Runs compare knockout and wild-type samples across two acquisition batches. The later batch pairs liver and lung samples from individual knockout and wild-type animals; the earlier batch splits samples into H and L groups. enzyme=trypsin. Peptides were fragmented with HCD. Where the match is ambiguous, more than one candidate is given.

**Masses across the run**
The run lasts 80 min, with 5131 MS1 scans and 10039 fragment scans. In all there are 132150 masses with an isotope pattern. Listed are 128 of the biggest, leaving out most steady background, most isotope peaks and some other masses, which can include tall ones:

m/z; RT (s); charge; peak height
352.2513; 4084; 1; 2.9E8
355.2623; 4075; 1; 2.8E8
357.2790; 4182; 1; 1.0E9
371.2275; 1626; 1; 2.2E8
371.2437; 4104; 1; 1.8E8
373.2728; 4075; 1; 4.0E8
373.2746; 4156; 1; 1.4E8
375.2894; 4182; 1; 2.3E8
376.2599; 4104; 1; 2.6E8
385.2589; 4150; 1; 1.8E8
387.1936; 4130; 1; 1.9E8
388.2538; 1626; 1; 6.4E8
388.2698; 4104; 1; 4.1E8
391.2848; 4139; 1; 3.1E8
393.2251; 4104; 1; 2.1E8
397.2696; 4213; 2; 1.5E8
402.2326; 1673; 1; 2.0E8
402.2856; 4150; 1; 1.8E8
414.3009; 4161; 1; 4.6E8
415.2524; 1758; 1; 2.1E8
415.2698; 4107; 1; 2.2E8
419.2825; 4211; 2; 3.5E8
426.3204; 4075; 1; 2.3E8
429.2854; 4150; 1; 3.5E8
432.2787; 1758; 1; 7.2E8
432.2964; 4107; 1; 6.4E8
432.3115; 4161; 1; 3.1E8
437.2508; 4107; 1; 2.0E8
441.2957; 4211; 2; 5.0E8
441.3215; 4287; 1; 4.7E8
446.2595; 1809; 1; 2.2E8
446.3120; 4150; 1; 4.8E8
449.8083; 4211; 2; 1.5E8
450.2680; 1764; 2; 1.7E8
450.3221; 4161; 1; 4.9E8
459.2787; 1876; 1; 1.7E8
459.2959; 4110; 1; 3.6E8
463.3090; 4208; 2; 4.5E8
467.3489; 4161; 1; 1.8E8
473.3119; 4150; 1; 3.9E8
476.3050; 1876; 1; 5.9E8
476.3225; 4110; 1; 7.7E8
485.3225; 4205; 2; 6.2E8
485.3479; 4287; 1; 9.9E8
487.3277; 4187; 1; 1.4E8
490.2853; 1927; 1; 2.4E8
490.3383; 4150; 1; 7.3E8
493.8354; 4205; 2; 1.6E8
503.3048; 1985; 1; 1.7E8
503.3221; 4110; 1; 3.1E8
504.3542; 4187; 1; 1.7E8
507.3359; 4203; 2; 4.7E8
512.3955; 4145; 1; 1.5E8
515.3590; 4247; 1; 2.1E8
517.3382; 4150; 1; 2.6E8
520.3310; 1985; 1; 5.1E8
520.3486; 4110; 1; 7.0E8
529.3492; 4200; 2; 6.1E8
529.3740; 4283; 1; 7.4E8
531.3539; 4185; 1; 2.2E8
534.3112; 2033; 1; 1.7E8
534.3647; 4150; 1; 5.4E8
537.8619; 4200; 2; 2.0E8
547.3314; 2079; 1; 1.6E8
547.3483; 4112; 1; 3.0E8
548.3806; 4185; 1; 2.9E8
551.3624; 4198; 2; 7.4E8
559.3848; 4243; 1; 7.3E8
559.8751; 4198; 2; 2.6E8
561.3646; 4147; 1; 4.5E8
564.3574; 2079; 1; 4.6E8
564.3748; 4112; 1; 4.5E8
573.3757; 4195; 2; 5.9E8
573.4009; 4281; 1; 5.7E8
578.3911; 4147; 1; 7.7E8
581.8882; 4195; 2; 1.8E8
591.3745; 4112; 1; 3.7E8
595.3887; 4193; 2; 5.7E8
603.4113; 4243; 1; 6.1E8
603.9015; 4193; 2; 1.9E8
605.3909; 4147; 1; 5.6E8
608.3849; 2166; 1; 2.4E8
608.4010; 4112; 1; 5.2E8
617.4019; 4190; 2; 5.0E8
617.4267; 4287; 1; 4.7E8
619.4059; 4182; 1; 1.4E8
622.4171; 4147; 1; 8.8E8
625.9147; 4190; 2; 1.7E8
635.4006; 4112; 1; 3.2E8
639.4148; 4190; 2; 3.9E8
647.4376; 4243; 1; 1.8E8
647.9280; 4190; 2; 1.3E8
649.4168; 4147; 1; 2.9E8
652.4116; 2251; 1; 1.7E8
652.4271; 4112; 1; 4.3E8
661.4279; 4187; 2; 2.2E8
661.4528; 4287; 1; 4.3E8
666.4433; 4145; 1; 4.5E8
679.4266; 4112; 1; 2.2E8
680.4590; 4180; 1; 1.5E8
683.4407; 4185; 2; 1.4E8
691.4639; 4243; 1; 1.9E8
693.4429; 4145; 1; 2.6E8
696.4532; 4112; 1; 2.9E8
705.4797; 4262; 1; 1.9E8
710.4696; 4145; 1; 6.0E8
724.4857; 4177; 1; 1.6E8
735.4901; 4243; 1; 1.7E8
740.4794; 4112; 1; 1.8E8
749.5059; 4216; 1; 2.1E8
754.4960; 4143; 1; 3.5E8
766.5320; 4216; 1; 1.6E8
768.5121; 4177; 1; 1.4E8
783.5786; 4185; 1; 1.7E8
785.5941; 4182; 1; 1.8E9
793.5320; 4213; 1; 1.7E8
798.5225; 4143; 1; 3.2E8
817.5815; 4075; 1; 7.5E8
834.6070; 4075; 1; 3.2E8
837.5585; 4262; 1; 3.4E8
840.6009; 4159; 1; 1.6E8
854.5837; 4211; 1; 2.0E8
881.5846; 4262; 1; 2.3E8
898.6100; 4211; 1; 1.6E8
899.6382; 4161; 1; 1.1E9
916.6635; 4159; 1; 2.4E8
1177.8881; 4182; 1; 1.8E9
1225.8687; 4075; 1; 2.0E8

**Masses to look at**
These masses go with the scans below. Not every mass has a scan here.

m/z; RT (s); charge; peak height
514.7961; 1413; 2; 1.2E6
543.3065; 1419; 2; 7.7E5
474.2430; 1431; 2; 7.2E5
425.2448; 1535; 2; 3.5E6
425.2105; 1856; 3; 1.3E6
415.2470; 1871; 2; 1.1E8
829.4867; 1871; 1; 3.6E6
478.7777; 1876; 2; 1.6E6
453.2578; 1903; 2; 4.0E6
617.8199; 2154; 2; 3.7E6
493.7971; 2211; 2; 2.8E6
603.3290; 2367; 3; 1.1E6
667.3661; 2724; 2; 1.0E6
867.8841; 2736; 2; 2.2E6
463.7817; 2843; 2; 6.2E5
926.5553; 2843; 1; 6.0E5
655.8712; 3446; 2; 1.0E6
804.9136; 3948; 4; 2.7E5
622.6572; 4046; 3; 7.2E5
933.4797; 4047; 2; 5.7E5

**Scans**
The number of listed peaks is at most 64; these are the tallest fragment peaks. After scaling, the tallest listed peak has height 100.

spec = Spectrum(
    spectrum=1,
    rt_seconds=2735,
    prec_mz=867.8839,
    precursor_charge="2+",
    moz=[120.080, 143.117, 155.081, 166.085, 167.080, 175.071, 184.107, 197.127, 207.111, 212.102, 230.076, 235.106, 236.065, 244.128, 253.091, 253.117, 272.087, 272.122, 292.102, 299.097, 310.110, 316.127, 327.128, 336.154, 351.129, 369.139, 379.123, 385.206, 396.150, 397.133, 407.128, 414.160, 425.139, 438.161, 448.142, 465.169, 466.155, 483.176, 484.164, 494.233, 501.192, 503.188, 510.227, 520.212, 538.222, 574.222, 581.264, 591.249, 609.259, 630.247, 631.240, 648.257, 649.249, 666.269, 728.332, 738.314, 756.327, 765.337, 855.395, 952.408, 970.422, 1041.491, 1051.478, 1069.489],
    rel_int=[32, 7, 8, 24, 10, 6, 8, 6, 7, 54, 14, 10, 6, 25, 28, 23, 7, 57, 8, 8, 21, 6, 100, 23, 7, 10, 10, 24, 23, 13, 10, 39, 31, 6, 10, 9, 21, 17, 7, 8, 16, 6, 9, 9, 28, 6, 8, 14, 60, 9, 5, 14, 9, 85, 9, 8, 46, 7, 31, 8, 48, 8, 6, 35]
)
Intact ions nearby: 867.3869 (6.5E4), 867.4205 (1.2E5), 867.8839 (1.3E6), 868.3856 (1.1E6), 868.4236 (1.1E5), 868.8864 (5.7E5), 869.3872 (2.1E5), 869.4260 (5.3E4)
Putative peptide: DHGDLAFVDVPNDSSF
Conf.: confident
Ion assignments: 166.09: y1, 253.12: y2, 666.27: y6, 765.34: y7, 253.09: b2, 310.11: b3, 425.14: b4, 538.22: b5, 609.26: b6, 756.33: b7, 855.40: b8, 970.42: b9, 1069.49: b10, 235.11: y2-H2O, 648.26: y6-H2O, 649.25: y6-NH3, 292.10: b3-H2O, 407.13: b4-H2O, 520.21: b5-H2O, 591.25: b6-H2O, 738.31: b7-H2O, 952.41: b9-H2O, 1051.48: b10-H2O, 510.23: a5, 581.26: a6, 728.33: a7, 1041.49: a10, 175.07: internal SS, 184.11: internal PN-CO, 197.13: internal VP, 212.10: internal PN, 230.08: internal ND, 327.13: internal PND, 414.16: internal PNDS, 501.19: internal PNDSS, 120.08: immonium F

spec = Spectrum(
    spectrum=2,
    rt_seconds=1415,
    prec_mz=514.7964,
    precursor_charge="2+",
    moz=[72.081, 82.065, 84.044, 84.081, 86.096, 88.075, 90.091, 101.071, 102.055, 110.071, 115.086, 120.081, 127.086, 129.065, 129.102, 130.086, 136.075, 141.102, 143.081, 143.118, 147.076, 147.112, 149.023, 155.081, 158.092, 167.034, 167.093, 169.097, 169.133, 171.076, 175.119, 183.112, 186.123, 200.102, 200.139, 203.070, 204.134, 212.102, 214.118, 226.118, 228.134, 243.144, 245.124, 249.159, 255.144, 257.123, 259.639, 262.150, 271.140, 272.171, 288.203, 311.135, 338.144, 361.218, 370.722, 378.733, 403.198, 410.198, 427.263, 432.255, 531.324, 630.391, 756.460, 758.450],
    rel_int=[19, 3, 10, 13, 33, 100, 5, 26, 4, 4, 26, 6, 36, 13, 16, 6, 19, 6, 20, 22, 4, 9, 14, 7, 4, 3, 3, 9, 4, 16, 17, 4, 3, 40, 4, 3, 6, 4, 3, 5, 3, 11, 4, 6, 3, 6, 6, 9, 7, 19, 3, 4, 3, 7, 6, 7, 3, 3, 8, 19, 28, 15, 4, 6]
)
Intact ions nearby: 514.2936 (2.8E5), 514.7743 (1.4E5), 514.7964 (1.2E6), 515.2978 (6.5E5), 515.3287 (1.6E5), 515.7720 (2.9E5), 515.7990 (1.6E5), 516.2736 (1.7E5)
Putative peptide: AAGAQVVAVSR
Conf.: confident
Ion assignments: 175.12: y1, 262.15: y2, 361.22: y3, 432.26: y4, 531.32: y5, 630.39: y6, 758.45: y7, 143.08: b2, 200.10: b3, 271.14: b4, 158.09: y1-NH3, 245.12: y2-NH3, 370.72: y7-H2O^2, 115.09: a2, 243.14: a4, 257.12: internal GAQ, 72.08: immonium V, 84.04: immonium Q-NH3, 101.07: immonium Q

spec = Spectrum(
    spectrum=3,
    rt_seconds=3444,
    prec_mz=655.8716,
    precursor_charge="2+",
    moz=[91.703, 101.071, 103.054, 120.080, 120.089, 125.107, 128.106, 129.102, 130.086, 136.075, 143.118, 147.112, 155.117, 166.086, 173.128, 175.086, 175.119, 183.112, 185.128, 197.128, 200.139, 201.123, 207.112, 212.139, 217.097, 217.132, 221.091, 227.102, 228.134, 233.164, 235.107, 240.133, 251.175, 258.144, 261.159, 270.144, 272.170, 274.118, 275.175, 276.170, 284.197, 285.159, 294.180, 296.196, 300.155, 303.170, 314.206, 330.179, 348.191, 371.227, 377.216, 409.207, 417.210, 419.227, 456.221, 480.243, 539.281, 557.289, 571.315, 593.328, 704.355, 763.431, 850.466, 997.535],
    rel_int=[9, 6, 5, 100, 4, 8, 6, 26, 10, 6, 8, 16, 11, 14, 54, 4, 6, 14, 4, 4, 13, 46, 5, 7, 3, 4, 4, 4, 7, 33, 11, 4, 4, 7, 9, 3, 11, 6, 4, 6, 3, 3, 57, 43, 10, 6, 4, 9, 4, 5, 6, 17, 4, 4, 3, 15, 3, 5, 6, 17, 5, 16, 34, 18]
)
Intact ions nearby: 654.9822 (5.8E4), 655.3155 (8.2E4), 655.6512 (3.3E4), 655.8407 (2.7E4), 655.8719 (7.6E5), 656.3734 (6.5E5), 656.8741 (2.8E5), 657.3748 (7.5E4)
Putative peptide: LSIFSGILADFK
Conf.: confident
Ion assignments: 147.11: y1, 294.18: y2, 409.21: y3, 480.24: y4, 593.33: y5, 763.43: y7, 850.47: y8, 997.54: y9, 201.12: b2, 314.21: b3, 129.10: y1-H2O, 130.09: y1-NH3, 276.17: y2-H2O, 183.11: b2-H2O, 296.20: b3-H2O, 173.13: a2, 185.13: internal LA, 207.11: internal FS-CO, 217.10: internal FS-H2O, 233.16: internal IF-CO, 235.11: internal FS, 240.13: internal SGI-H2O, 258.14: internal SGI, 261.16: internal IF, 284.20: internal GIL, 300.16: internal LAD, 330.18: internal SIF-H2O, 348.19: internal SIF, 371.23: internal SGIL, 120.08: immonium F

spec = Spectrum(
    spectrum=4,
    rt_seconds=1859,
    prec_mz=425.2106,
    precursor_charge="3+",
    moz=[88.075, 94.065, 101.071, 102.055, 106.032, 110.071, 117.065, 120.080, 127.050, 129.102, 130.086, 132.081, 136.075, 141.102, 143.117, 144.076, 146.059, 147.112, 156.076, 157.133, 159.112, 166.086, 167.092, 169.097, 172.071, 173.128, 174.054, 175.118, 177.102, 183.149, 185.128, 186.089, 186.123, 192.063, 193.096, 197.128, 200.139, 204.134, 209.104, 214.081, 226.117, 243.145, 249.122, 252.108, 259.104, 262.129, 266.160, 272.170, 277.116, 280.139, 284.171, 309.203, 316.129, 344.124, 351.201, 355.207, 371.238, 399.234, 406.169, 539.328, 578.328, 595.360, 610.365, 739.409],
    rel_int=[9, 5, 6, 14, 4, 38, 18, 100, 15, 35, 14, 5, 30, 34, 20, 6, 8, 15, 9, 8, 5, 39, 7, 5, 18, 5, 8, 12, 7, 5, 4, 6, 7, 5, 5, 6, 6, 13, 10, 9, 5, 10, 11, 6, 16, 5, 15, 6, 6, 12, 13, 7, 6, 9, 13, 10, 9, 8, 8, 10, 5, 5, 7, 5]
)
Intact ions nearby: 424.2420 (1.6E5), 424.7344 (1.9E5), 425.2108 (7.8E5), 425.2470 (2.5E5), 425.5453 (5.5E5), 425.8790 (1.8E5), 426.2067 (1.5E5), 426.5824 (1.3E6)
Putative peptide: [+57.0215]-SNFEEALAAHK
Conf.: leaning
Ion assignments: 147.11: y1, 284.17: y2, 355.21: y3, 539.33: y5, 610.37: y6, 739.41: y7, 259.10: b2, 406.17: b3, 129.10: y1-H2O, 130.09: y1-NH3, 266.16: y2-H2O, 117.07: a1, 280.14: internal AAH, 102.06: immonium E, 110.07: immonium H, 120.08: immonium F

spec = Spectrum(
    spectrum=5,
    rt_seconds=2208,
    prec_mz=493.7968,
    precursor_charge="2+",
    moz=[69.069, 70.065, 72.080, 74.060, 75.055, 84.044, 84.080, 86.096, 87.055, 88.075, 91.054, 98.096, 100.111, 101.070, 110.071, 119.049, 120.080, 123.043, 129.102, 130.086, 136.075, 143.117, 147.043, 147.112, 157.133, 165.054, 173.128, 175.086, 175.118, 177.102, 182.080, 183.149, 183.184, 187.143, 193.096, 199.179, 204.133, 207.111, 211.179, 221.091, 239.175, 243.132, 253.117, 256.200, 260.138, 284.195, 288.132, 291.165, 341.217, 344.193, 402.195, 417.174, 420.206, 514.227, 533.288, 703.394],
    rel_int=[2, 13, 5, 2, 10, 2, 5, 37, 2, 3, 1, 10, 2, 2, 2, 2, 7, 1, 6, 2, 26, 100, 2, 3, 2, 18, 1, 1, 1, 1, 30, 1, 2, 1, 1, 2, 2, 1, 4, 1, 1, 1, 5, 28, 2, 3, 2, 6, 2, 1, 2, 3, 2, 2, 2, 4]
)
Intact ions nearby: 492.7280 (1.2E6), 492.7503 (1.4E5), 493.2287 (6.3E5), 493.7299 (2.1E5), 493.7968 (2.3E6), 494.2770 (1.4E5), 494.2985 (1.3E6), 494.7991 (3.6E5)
Putative peptide: [+57.0215]-ILGLIESGK
Conf.: leaning
Ion assignments: 147.11: y1, 204.13: y2, 291.17: y3, 420.21: y4, 533.29: y5, 703.39: y7, 284.20: b2, 341.22: b3, 129.10: y1-H2O, 130.09: y1-NH3, 402.20: y4-H2O, 143.12: a1, 256.20: a2, 243.13: internal IE, 84.04: immonium E-H2O, 84.08: immonium K-NH3, 86.10: immonium L/I

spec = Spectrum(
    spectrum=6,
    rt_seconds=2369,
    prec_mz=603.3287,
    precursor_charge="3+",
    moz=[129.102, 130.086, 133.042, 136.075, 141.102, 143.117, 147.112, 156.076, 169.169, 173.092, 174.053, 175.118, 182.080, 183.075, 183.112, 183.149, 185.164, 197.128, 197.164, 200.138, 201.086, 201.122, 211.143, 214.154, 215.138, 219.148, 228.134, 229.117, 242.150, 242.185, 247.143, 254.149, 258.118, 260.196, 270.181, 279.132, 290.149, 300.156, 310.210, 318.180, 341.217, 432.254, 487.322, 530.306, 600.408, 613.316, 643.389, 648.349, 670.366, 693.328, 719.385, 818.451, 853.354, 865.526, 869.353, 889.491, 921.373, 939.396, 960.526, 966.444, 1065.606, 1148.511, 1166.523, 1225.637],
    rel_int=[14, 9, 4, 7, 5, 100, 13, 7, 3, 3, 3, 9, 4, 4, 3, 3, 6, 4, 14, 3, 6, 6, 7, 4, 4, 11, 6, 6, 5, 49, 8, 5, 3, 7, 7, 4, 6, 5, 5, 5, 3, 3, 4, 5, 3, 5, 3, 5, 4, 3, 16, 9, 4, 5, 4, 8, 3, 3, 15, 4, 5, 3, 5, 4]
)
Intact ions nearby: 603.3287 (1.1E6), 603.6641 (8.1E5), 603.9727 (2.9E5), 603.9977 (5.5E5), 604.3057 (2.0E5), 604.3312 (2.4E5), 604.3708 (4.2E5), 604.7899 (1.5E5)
Putative peptide: [+57.0215]-LVEALC[+57.0215]AEHQINLIK
Conf.: leaning
Ion assignments: 147.11: y1, 260.20: y2, 487.32: y4, 600.41: y5, 865.53: y7, 1065.61: y9, 1225.64: y10, 613.32: y10^2, 270.18: b2, 129.10: y1-H2O, 130.09: y1-NH3, 143.12: a1, 242.19: a2, 173.09: internal EA-CO, 183.08: internal EA-H2O, 200.14: internal IN-CO, 201.09: internal EA, 201.12: internal VE-CO, 214.15: internal QI-CO, 228.13: internal IN, 229.12: internal VE, 242.15: internal QI, 300.16: internal VEA, 341.22: internal INL, 133.04: immonium C(cam)

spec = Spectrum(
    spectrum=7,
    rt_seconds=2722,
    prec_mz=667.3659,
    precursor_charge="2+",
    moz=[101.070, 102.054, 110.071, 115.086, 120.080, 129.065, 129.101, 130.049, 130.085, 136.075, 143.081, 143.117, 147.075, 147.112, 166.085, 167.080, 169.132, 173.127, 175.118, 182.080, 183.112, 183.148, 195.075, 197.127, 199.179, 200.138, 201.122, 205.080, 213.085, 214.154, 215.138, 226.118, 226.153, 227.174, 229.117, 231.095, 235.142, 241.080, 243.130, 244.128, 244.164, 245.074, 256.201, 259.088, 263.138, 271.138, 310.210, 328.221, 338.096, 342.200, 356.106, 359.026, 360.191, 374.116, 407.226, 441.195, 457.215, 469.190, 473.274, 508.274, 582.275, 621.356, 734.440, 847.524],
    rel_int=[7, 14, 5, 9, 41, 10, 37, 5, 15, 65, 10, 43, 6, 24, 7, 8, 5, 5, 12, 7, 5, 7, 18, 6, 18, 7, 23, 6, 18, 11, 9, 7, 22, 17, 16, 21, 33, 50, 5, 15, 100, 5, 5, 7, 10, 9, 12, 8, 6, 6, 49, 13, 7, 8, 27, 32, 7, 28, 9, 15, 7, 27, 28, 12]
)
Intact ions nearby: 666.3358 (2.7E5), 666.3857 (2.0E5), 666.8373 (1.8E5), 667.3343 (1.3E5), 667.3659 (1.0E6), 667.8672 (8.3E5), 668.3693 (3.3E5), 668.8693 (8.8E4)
Putative peptide: EEDLLILTYPK
Conf.: confident
Ion assignments: 147.11: y1, 244.16: y2, 407.23: y3, 508.27: y4, 621.36: y5, 734.44: y6, 847.52: y7, 259.09: b2, 374.12: b3, 129.10: y1-H2O, 130.09: y1-NH3, 226.15: y2-H2O, 241.08: b2-H2O, 356.11: b3-H2O, 469.19: b4-H2O, 582.28: b5-H2O, 102.05: a1, 231.10: a2, 197.13: internal LT-H2O, 199.18: internal LL-CO, 201.12: internal DL-CO, 215.14: internal LT, 227.17: internal LL, 229.12: internal DL, 245.07: internal ED, 310.21: internal ILT-H2O, 328.22: internal ILT, 342.20: internal DLL, 136.08: immonium Y

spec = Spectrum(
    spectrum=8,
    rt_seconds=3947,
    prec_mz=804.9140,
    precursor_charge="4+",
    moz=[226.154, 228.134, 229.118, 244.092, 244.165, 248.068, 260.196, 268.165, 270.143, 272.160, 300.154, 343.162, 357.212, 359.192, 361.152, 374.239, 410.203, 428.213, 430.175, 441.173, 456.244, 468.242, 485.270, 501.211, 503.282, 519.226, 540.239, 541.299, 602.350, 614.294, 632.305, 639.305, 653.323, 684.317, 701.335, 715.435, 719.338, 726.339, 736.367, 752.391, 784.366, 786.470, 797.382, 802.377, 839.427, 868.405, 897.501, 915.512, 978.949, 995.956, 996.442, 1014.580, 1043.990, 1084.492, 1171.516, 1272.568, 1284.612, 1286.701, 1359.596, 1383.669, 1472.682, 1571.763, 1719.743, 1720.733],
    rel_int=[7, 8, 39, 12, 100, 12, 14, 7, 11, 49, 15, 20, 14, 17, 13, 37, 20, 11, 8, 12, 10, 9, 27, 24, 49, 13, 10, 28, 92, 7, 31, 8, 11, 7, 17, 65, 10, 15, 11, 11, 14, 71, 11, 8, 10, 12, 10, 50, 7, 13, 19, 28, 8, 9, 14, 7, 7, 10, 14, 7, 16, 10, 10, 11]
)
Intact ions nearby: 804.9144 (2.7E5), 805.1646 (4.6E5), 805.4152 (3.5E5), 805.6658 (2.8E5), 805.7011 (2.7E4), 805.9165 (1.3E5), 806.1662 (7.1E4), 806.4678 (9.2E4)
Putative peptide: [+57.0215]-TLSC[+57.0215]LSTSTDAASVVHSTDLVVEAIVENLK
Conf.: tentative
Ion assignments: 260.20: y2, 374.24: y3, 503.28: y4, 602.35: y5, 715.44: y6, 786.47: y7, 915.51: y8, 1014.58: y9, 272.16: b2, 359.19: b3, 519.23: b4, 632.31: b5, 719.34: b6, 995.96: b19^2, 357.21: y3-NH3, 485.27: y4-H2O, 897.50: y8-H2O, 501.21: b4-H2O, 614.29: b5-H2O, 802.38: b7-H2O, 244.17: a2, 228.13: internal NL, 229.12: internal DL, 244.09: internal EN, 248.07: internal SC[+57.0215], 300.15: internal VEA, 343.16: internal VEN, 361.15: internal LSC[+57.0215], 441.17: internal HSTD, 456.24: internal IVEN

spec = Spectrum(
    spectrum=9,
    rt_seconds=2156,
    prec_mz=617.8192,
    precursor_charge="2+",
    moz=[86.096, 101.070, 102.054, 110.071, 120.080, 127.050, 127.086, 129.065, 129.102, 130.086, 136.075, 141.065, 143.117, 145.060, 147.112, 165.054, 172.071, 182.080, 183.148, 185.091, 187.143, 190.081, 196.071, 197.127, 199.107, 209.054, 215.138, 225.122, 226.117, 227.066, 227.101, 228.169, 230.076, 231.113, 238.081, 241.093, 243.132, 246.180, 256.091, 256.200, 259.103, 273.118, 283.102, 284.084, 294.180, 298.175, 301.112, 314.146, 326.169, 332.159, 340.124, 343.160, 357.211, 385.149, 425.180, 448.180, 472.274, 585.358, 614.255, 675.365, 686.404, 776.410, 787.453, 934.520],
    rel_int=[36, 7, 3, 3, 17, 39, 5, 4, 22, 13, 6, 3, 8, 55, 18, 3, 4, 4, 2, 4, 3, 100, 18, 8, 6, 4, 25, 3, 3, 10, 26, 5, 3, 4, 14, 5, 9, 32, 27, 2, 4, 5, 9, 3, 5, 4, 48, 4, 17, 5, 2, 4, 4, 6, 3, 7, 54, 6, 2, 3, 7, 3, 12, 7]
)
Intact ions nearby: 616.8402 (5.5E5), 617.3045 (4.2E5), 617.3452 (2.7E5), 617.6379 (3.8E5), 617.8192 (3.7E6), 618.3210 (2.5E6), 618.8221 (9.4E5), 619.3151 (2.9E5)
Putative peptide: [+57.0215]-DQFTTLPEVK
Conf.: leaning
Ion assignments: 147.11: y1, 246.18: y2, 472.27: y4, 585.36: y5, 686.40: y6, 787.45: y7, 934.52: y8, 301.11: b2, 448.18: b3, 129.10: y1-H2O, 130.09: y1-NH3, 228.17: y2-H2O, 357.21: y3-H2O, 283.10: b2-H2O, 284.08: b2-NH3, 145.06: a1, 273.12: a2, 187.14: internal TL-CO, 197.13: internal TL-H2O, 199.11: internal PE-CO, 215.14: internal TL, 227.10: internal PE, 326.17: internal PEV, 86.10: immonium L/I, 101.07: immonium Q, 102.05: immonium E, 120.08: immonium F

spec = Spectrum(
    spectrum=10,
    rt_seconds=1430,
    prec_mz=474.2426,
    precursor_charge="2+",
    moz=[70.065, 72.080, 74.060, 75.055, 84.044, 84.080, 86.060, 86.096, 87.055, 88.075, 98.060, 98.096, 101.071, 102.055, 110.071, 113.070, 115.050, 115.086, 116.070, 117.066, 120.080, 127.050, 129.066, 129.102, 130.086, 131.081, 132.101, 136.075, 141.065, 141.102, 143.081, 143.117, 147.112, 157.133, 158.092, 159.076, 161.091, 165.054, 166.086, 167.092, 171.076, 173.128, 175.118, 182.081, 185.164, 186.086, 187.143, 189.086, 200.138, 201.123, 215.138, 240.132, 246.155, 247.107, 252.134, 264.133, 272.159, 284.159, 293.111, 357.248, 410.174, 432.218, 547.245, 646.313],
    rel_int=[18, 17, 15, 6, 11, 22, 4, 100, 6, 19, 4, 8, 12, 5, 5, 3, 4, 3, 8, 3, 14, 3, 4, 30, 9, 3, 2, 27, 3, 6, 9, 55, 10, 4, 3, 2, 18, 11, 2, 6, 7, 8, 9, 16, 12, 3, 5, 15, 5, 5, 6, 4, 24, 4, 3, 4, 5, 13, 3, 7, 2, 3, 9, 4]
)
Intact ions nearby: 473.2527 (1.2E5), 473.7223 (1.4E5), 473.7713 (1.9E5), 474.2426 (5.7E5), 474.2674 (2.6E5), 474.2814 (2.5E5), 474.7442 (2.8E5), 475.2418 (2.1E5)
Putative peptide: TSLVDADAR
Conf.: confident
Ion assignments: 175.12: y1, 246.16: y2, 432.22: y4, 547.25: y5, 646.31: y6, 189.09: b2, 158.09: y1-NH3, 171.08: b2-H2O, 284.16: b3-H2O, 74.06: a1, 161.09: a2, 72.08: immonium V, 86.10: immonium L/I

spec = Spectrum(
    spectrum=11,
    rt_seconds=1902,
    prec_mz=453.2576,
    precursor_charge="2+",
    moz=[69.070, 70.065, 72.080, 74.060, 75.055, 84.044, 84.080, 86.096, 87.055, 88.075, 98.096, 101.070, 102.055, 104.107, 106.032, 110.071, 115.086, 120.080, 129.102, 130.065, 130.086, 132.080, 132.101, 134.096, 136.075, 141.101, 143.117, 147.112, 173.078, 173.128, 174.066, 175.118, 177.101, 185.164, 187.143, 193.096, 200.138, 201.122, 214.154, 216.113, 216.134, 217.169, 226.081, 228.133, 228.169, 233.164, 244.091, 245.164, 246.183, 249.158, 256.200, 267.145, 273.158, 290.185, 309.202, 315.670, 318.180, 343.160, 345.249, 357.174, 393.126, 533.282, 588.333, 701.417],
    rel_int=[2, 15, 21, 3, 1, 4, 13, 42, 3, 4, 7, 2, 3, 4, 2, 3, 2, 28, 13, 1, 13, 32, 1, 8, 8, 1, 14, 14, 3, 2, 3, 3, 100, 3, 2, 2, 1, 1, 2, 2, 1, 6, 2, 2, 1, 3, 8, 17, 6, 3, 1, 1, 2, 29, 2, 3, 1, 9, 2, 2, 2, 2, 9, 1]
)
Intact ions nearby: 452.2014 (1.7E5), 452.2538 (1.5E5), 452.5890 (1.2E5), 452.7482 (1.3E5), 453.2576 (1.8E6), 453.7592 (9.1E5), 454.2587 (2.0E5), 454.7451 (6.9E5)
Putative peptide: [+57.0215]-FINEVVK
Conf.: leaning
Ion assignments: 147.11: y1, 246.18: y2, 345.25: y3, 588.33: y5, 701.42: y6, 318.18: b2, 129.10: y1-H2O, 130.09: y1-NH3, 228.17: y2-H2O, 177.10: a1, 290.19: a2, 200.14: internal IN-CO, 226.08: internal NE-H2O, 228.13: internal IN, 244.09: internal NE, 343.16: internal NEV, 357.17: internal INE, 72.08: immonium V, 84.04: immonium E-H2O, 84.08: immonium K-NH3, 86.10: immonium L/I, 87.06: immonium N, 102.06: immonium E, 120.08: immonium F

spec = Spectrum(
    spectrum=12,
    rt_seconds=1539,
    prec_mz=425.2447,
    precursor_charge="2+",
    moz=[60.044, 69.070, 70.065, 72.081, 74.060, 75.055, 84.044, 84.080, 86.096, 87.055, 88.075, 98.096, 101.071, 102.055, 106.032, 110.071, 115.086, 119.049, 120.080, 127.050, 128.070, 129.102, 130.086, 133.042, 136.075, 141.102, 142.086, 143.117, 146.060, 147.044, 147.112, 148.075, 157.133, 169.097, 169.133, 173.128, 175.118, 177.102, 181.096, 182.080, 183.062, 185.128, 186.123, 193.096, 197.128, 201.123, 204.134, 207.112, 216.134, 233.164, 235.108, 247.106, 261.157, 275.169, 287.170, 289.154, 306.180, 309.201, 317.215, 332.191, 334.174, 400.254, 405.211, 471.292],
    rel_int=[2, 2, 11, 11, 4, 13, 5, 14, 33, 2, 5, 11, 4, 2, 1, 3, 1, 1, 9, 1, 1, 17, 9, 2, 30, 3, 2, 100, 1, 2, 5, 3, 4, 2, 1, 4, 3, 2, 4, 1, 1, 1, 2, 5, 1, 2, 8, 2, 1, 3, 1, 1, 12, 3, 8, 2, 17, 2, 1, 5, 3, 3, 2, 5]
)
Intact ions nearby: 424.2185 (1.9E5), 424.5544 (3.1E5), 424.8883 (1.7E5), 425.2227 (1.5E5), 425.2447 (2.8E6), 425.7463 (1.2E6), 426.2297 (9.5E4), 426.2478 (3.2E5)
Putative peptide: [+57.0215]-SLFLGQK
Conf.: doubtful
Ion assignments: 147.11: y1, 275.17: y2, 332.19: y3, 405.21: b3, 129.10: y1-H2O, 130.09: y1-NH3, 60.04: immonium S, 84.04: immonium Q-NH3, 84.08: immonium K-NH3, 86.10: immonium L/I, 101.07: immonium Q, 120.08: immonium F

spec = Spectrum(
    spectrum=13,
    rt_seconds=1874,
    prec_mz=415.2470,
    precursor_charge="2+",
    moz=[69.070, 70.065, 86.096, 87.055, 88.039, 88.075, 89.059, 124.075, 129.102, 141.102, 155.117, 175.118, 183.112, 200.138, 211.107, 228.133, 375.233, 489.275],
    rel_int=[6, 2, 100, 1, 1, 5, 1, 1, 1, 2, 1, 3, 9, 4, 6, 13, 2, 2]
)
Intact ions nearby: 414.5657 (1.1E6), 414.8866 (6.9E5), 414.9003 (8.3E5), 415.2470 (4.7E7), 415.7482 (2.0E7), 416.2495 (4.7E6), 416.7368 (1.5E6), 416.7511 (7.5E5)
Putative peptide: NILNSIR
Conf.: fairly confident
Ion assignments: 175.12: y1, 375.23: y3, 489.28: y4, 228.13: b2, 211.11: b2-NH3, 87.06: a1, 200.14: a2, 86.10: immonium L/I

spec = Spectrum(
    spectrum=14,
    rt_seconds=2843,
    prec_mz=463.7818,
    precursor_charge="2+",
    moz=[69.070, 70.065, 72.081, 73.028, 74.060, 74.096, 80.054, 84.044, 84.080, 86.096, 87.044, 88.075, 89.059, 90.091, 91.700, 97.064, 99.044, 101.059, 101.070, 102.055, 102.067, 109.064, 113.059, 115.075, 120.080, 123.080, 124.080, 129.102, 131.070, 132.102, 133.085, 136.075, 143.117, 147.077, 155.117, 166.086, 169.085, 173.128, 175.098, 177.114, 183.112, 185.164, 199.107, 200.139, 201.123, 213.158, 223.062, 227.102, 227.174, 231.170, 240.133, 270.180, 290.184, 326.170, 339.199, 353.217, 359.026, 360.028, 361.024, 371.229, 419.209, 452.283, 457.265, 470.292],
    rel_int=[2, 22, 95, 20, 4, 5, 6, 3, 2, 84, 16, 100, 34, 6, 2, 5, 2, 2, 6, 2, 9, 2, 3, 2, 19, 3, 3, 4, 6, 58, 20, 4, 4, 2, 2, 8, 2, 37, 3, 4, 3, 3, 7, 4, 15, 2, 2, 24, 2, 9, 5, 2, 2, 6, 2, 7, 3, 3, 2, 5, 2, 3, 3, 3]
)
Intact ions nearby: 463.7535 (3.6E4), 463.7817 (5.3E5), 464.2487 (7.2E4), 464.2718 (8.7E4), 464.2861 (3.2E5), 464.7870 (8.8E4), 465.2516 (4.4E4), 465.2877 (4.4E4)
Putative peptide: TVLGVPEVL
Conf.: confident
Ion assignments: 132.10: y1, 231.17: y2, 457.27: y4, 201.12: b2, 371.23: b4, 470.29: b5, 213.16: y2-H2O, 183.11: b2-H2O, 353.22: b4-H2O, 452.28: b5-H2O, 74.06: a1, 173.13: a2, 199.11: internal PE-CO, 227.10: internal PE, 270.18: internal VLG, 326.17: internal VPE, 70.07: immonium P, 72.08: immonium V, 84.04: immonium E-H2O, 86.10: immonium L/I, 102.06: immonium E

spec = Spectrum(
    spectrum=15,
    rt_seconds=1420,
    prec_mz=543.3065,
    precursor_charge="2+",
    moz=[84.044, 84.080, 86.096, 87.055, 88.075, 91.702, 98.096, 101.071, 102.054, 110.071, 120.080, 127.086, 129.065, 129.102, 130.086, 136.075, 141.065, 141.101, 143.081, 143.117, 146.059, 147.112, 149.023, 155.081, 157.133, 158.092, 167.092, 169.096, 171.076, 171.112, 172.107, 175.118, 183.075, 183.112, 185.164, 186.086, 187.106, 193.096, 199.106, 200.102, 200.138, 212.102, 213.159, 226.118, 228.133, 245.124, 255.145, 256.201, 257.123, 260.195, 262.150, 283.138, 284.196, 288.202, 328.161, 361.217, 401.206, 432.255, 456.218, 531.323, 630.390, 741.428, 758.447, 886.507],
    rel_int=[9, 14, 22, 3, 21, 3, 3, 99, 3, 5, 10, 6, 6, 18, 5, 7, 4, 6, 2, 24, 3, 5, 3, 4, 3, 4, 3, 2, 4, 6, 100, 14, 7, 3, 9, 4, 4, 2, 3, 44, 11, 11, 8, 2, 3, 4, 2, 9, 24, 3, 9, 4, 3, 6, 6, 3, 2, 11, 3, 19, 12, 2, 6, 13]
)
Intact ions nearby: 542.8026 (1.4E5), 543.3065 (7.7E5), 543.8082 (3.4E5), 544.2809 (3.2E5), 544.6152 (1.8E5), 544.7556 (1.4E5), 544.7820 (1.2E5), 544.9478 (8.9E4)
Relative to scan 2, this peptide measures about 57.02 Da heavier. Shared peaks include that scan's y1, y2, y3, y4, y5, y6 and y7. Moved by the same mass: that scan's b2 to 200.10, b3 to 257.12, b4 to 328.16.
Putative peptide: [+57.0215]-AAGAQVVAVSR
Conf.: fairly confident
Ion assignments: 175.12: y1, 262.15: y2, 361.22: y3, 432.26: y4, 531.32: y5, 630.39: y6, 758.45: y7, 886.51: y9, 129.07: b1, 200.10: b2, 257.12: b3, 328.16: b4, 456.22: b5, 158.09: y1-NH3, 245.12: y2-NH3, 741.43: y7-NH3, 101.07: a1, 172.11: a2, 143.12: internal VA-CO, 169.10: internal VS-H2O, 171.11: internal VA, 187.11: internal VS, 200.14: internal QV-CO, 228.13: internal QV, 84.04: immonium Q-NH3

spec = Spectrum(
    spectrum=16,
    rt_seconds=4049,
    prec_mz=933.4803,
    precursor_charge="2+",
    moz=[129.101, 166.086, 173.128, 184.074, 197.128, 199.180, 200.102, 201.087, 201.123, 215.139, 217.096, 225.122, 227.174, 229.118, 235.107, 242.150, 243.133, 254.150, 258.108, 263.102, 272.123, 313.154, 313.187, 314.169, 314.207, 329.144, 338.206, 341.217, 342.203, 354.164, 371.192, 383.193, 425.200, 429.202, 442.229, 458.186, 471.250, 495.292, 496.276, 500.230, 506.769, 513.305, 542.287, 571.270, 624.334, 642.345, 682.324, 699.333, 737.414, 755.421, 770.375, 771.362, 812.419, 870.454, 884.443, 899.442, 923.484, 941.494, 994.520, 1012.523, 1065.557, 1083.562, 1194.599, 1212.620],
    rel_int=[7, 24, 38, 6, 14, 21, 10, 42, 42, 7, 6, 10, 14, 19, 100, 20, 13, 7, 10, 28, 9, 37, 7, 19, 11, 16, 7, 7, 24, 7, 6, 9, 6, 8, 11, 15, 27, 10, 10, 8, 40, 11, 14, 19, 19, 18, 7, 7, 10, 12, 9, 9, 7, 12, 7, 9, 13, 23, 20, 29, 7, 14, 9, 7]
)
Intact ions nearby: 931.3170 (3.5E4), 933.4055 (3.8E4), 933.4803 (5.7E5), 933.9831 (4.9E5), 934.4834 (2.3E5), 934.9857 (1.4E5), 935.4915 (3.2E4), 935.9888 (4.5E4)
Putative peptide: TVIQAEIDAAAELIDFF
Conf.: confident
Ion assignments: 166.09: y1, 313.15: y2, 201.12: b2, 314.21: b3, 513.31: b5, 642.35: b6, 755.42: b7, 870.45: b8, 941.49: b9, 1012.52: b10, 1083.56: b11, 1212.62: b12, 495.29: b5-H2O, 496.28: b5-NH3, 624.33: b6-H2O, 737.41: b7-H2O, 923.48: b9-H2O, 994.52: b10-H2O, 1065.56: b11-H2O, 1194.60: b12-H2O, 173.13: a2, 258.11: internal DAA, 272.12: internal AAE, 313.19: internal IQA, 314.17: internal AEI, 329.14: internal QAE, 341.22: internal VIQ, 342.20: internal LID, 371.19: internal IDAA, 442.23: internal IQAE

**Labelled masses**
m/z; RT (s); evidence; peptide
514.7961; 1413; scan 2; AAGAQVVAVSR
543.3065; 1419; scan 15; [+57.0215]-AAGAQVVAVSR
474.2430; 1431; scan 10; TSLVDADAR
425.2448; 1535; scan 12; [+57.0215]-SLFLGQK (only a guess)
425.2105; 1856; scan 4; [+57.0215]-SNFEEALAAHK (uncertain)
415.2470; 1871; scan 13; NILNSIR
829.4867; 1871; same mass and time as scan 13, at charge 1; NILNSIR
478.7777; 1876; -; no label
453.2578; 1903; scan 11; [+57.0215]-FINEVVK (uncertain)
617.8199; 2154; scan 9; [+57.0215]-DQFTTLPEVK (uncertain)
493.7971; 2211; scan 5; [+57.0215]-ILGLIESGK (uncertain)
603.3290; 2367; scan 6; [+57.0215]-LVEALC[+57.0215]AEHQINLIK (uncertain)
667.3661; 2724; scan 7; EEDLLILTYPK
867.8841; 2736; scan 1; DHGDLAFVDVPNDSSF
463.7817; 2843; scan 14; TVLGVPEVL
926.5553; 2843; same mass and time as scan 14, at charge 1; TVLGVPEVL
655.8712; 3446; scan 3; LSIFSGILADFK
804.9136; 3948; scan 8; [+57.0215]-TLSC[+57.0215]LSTSTDAASVVHSTDLVVEAIVENLK (only a guess)
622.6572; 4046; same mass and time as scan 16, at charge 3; TVIQAEIDAAAELIDFF
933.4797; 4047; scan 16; TVIQAEIDAAAELIDFF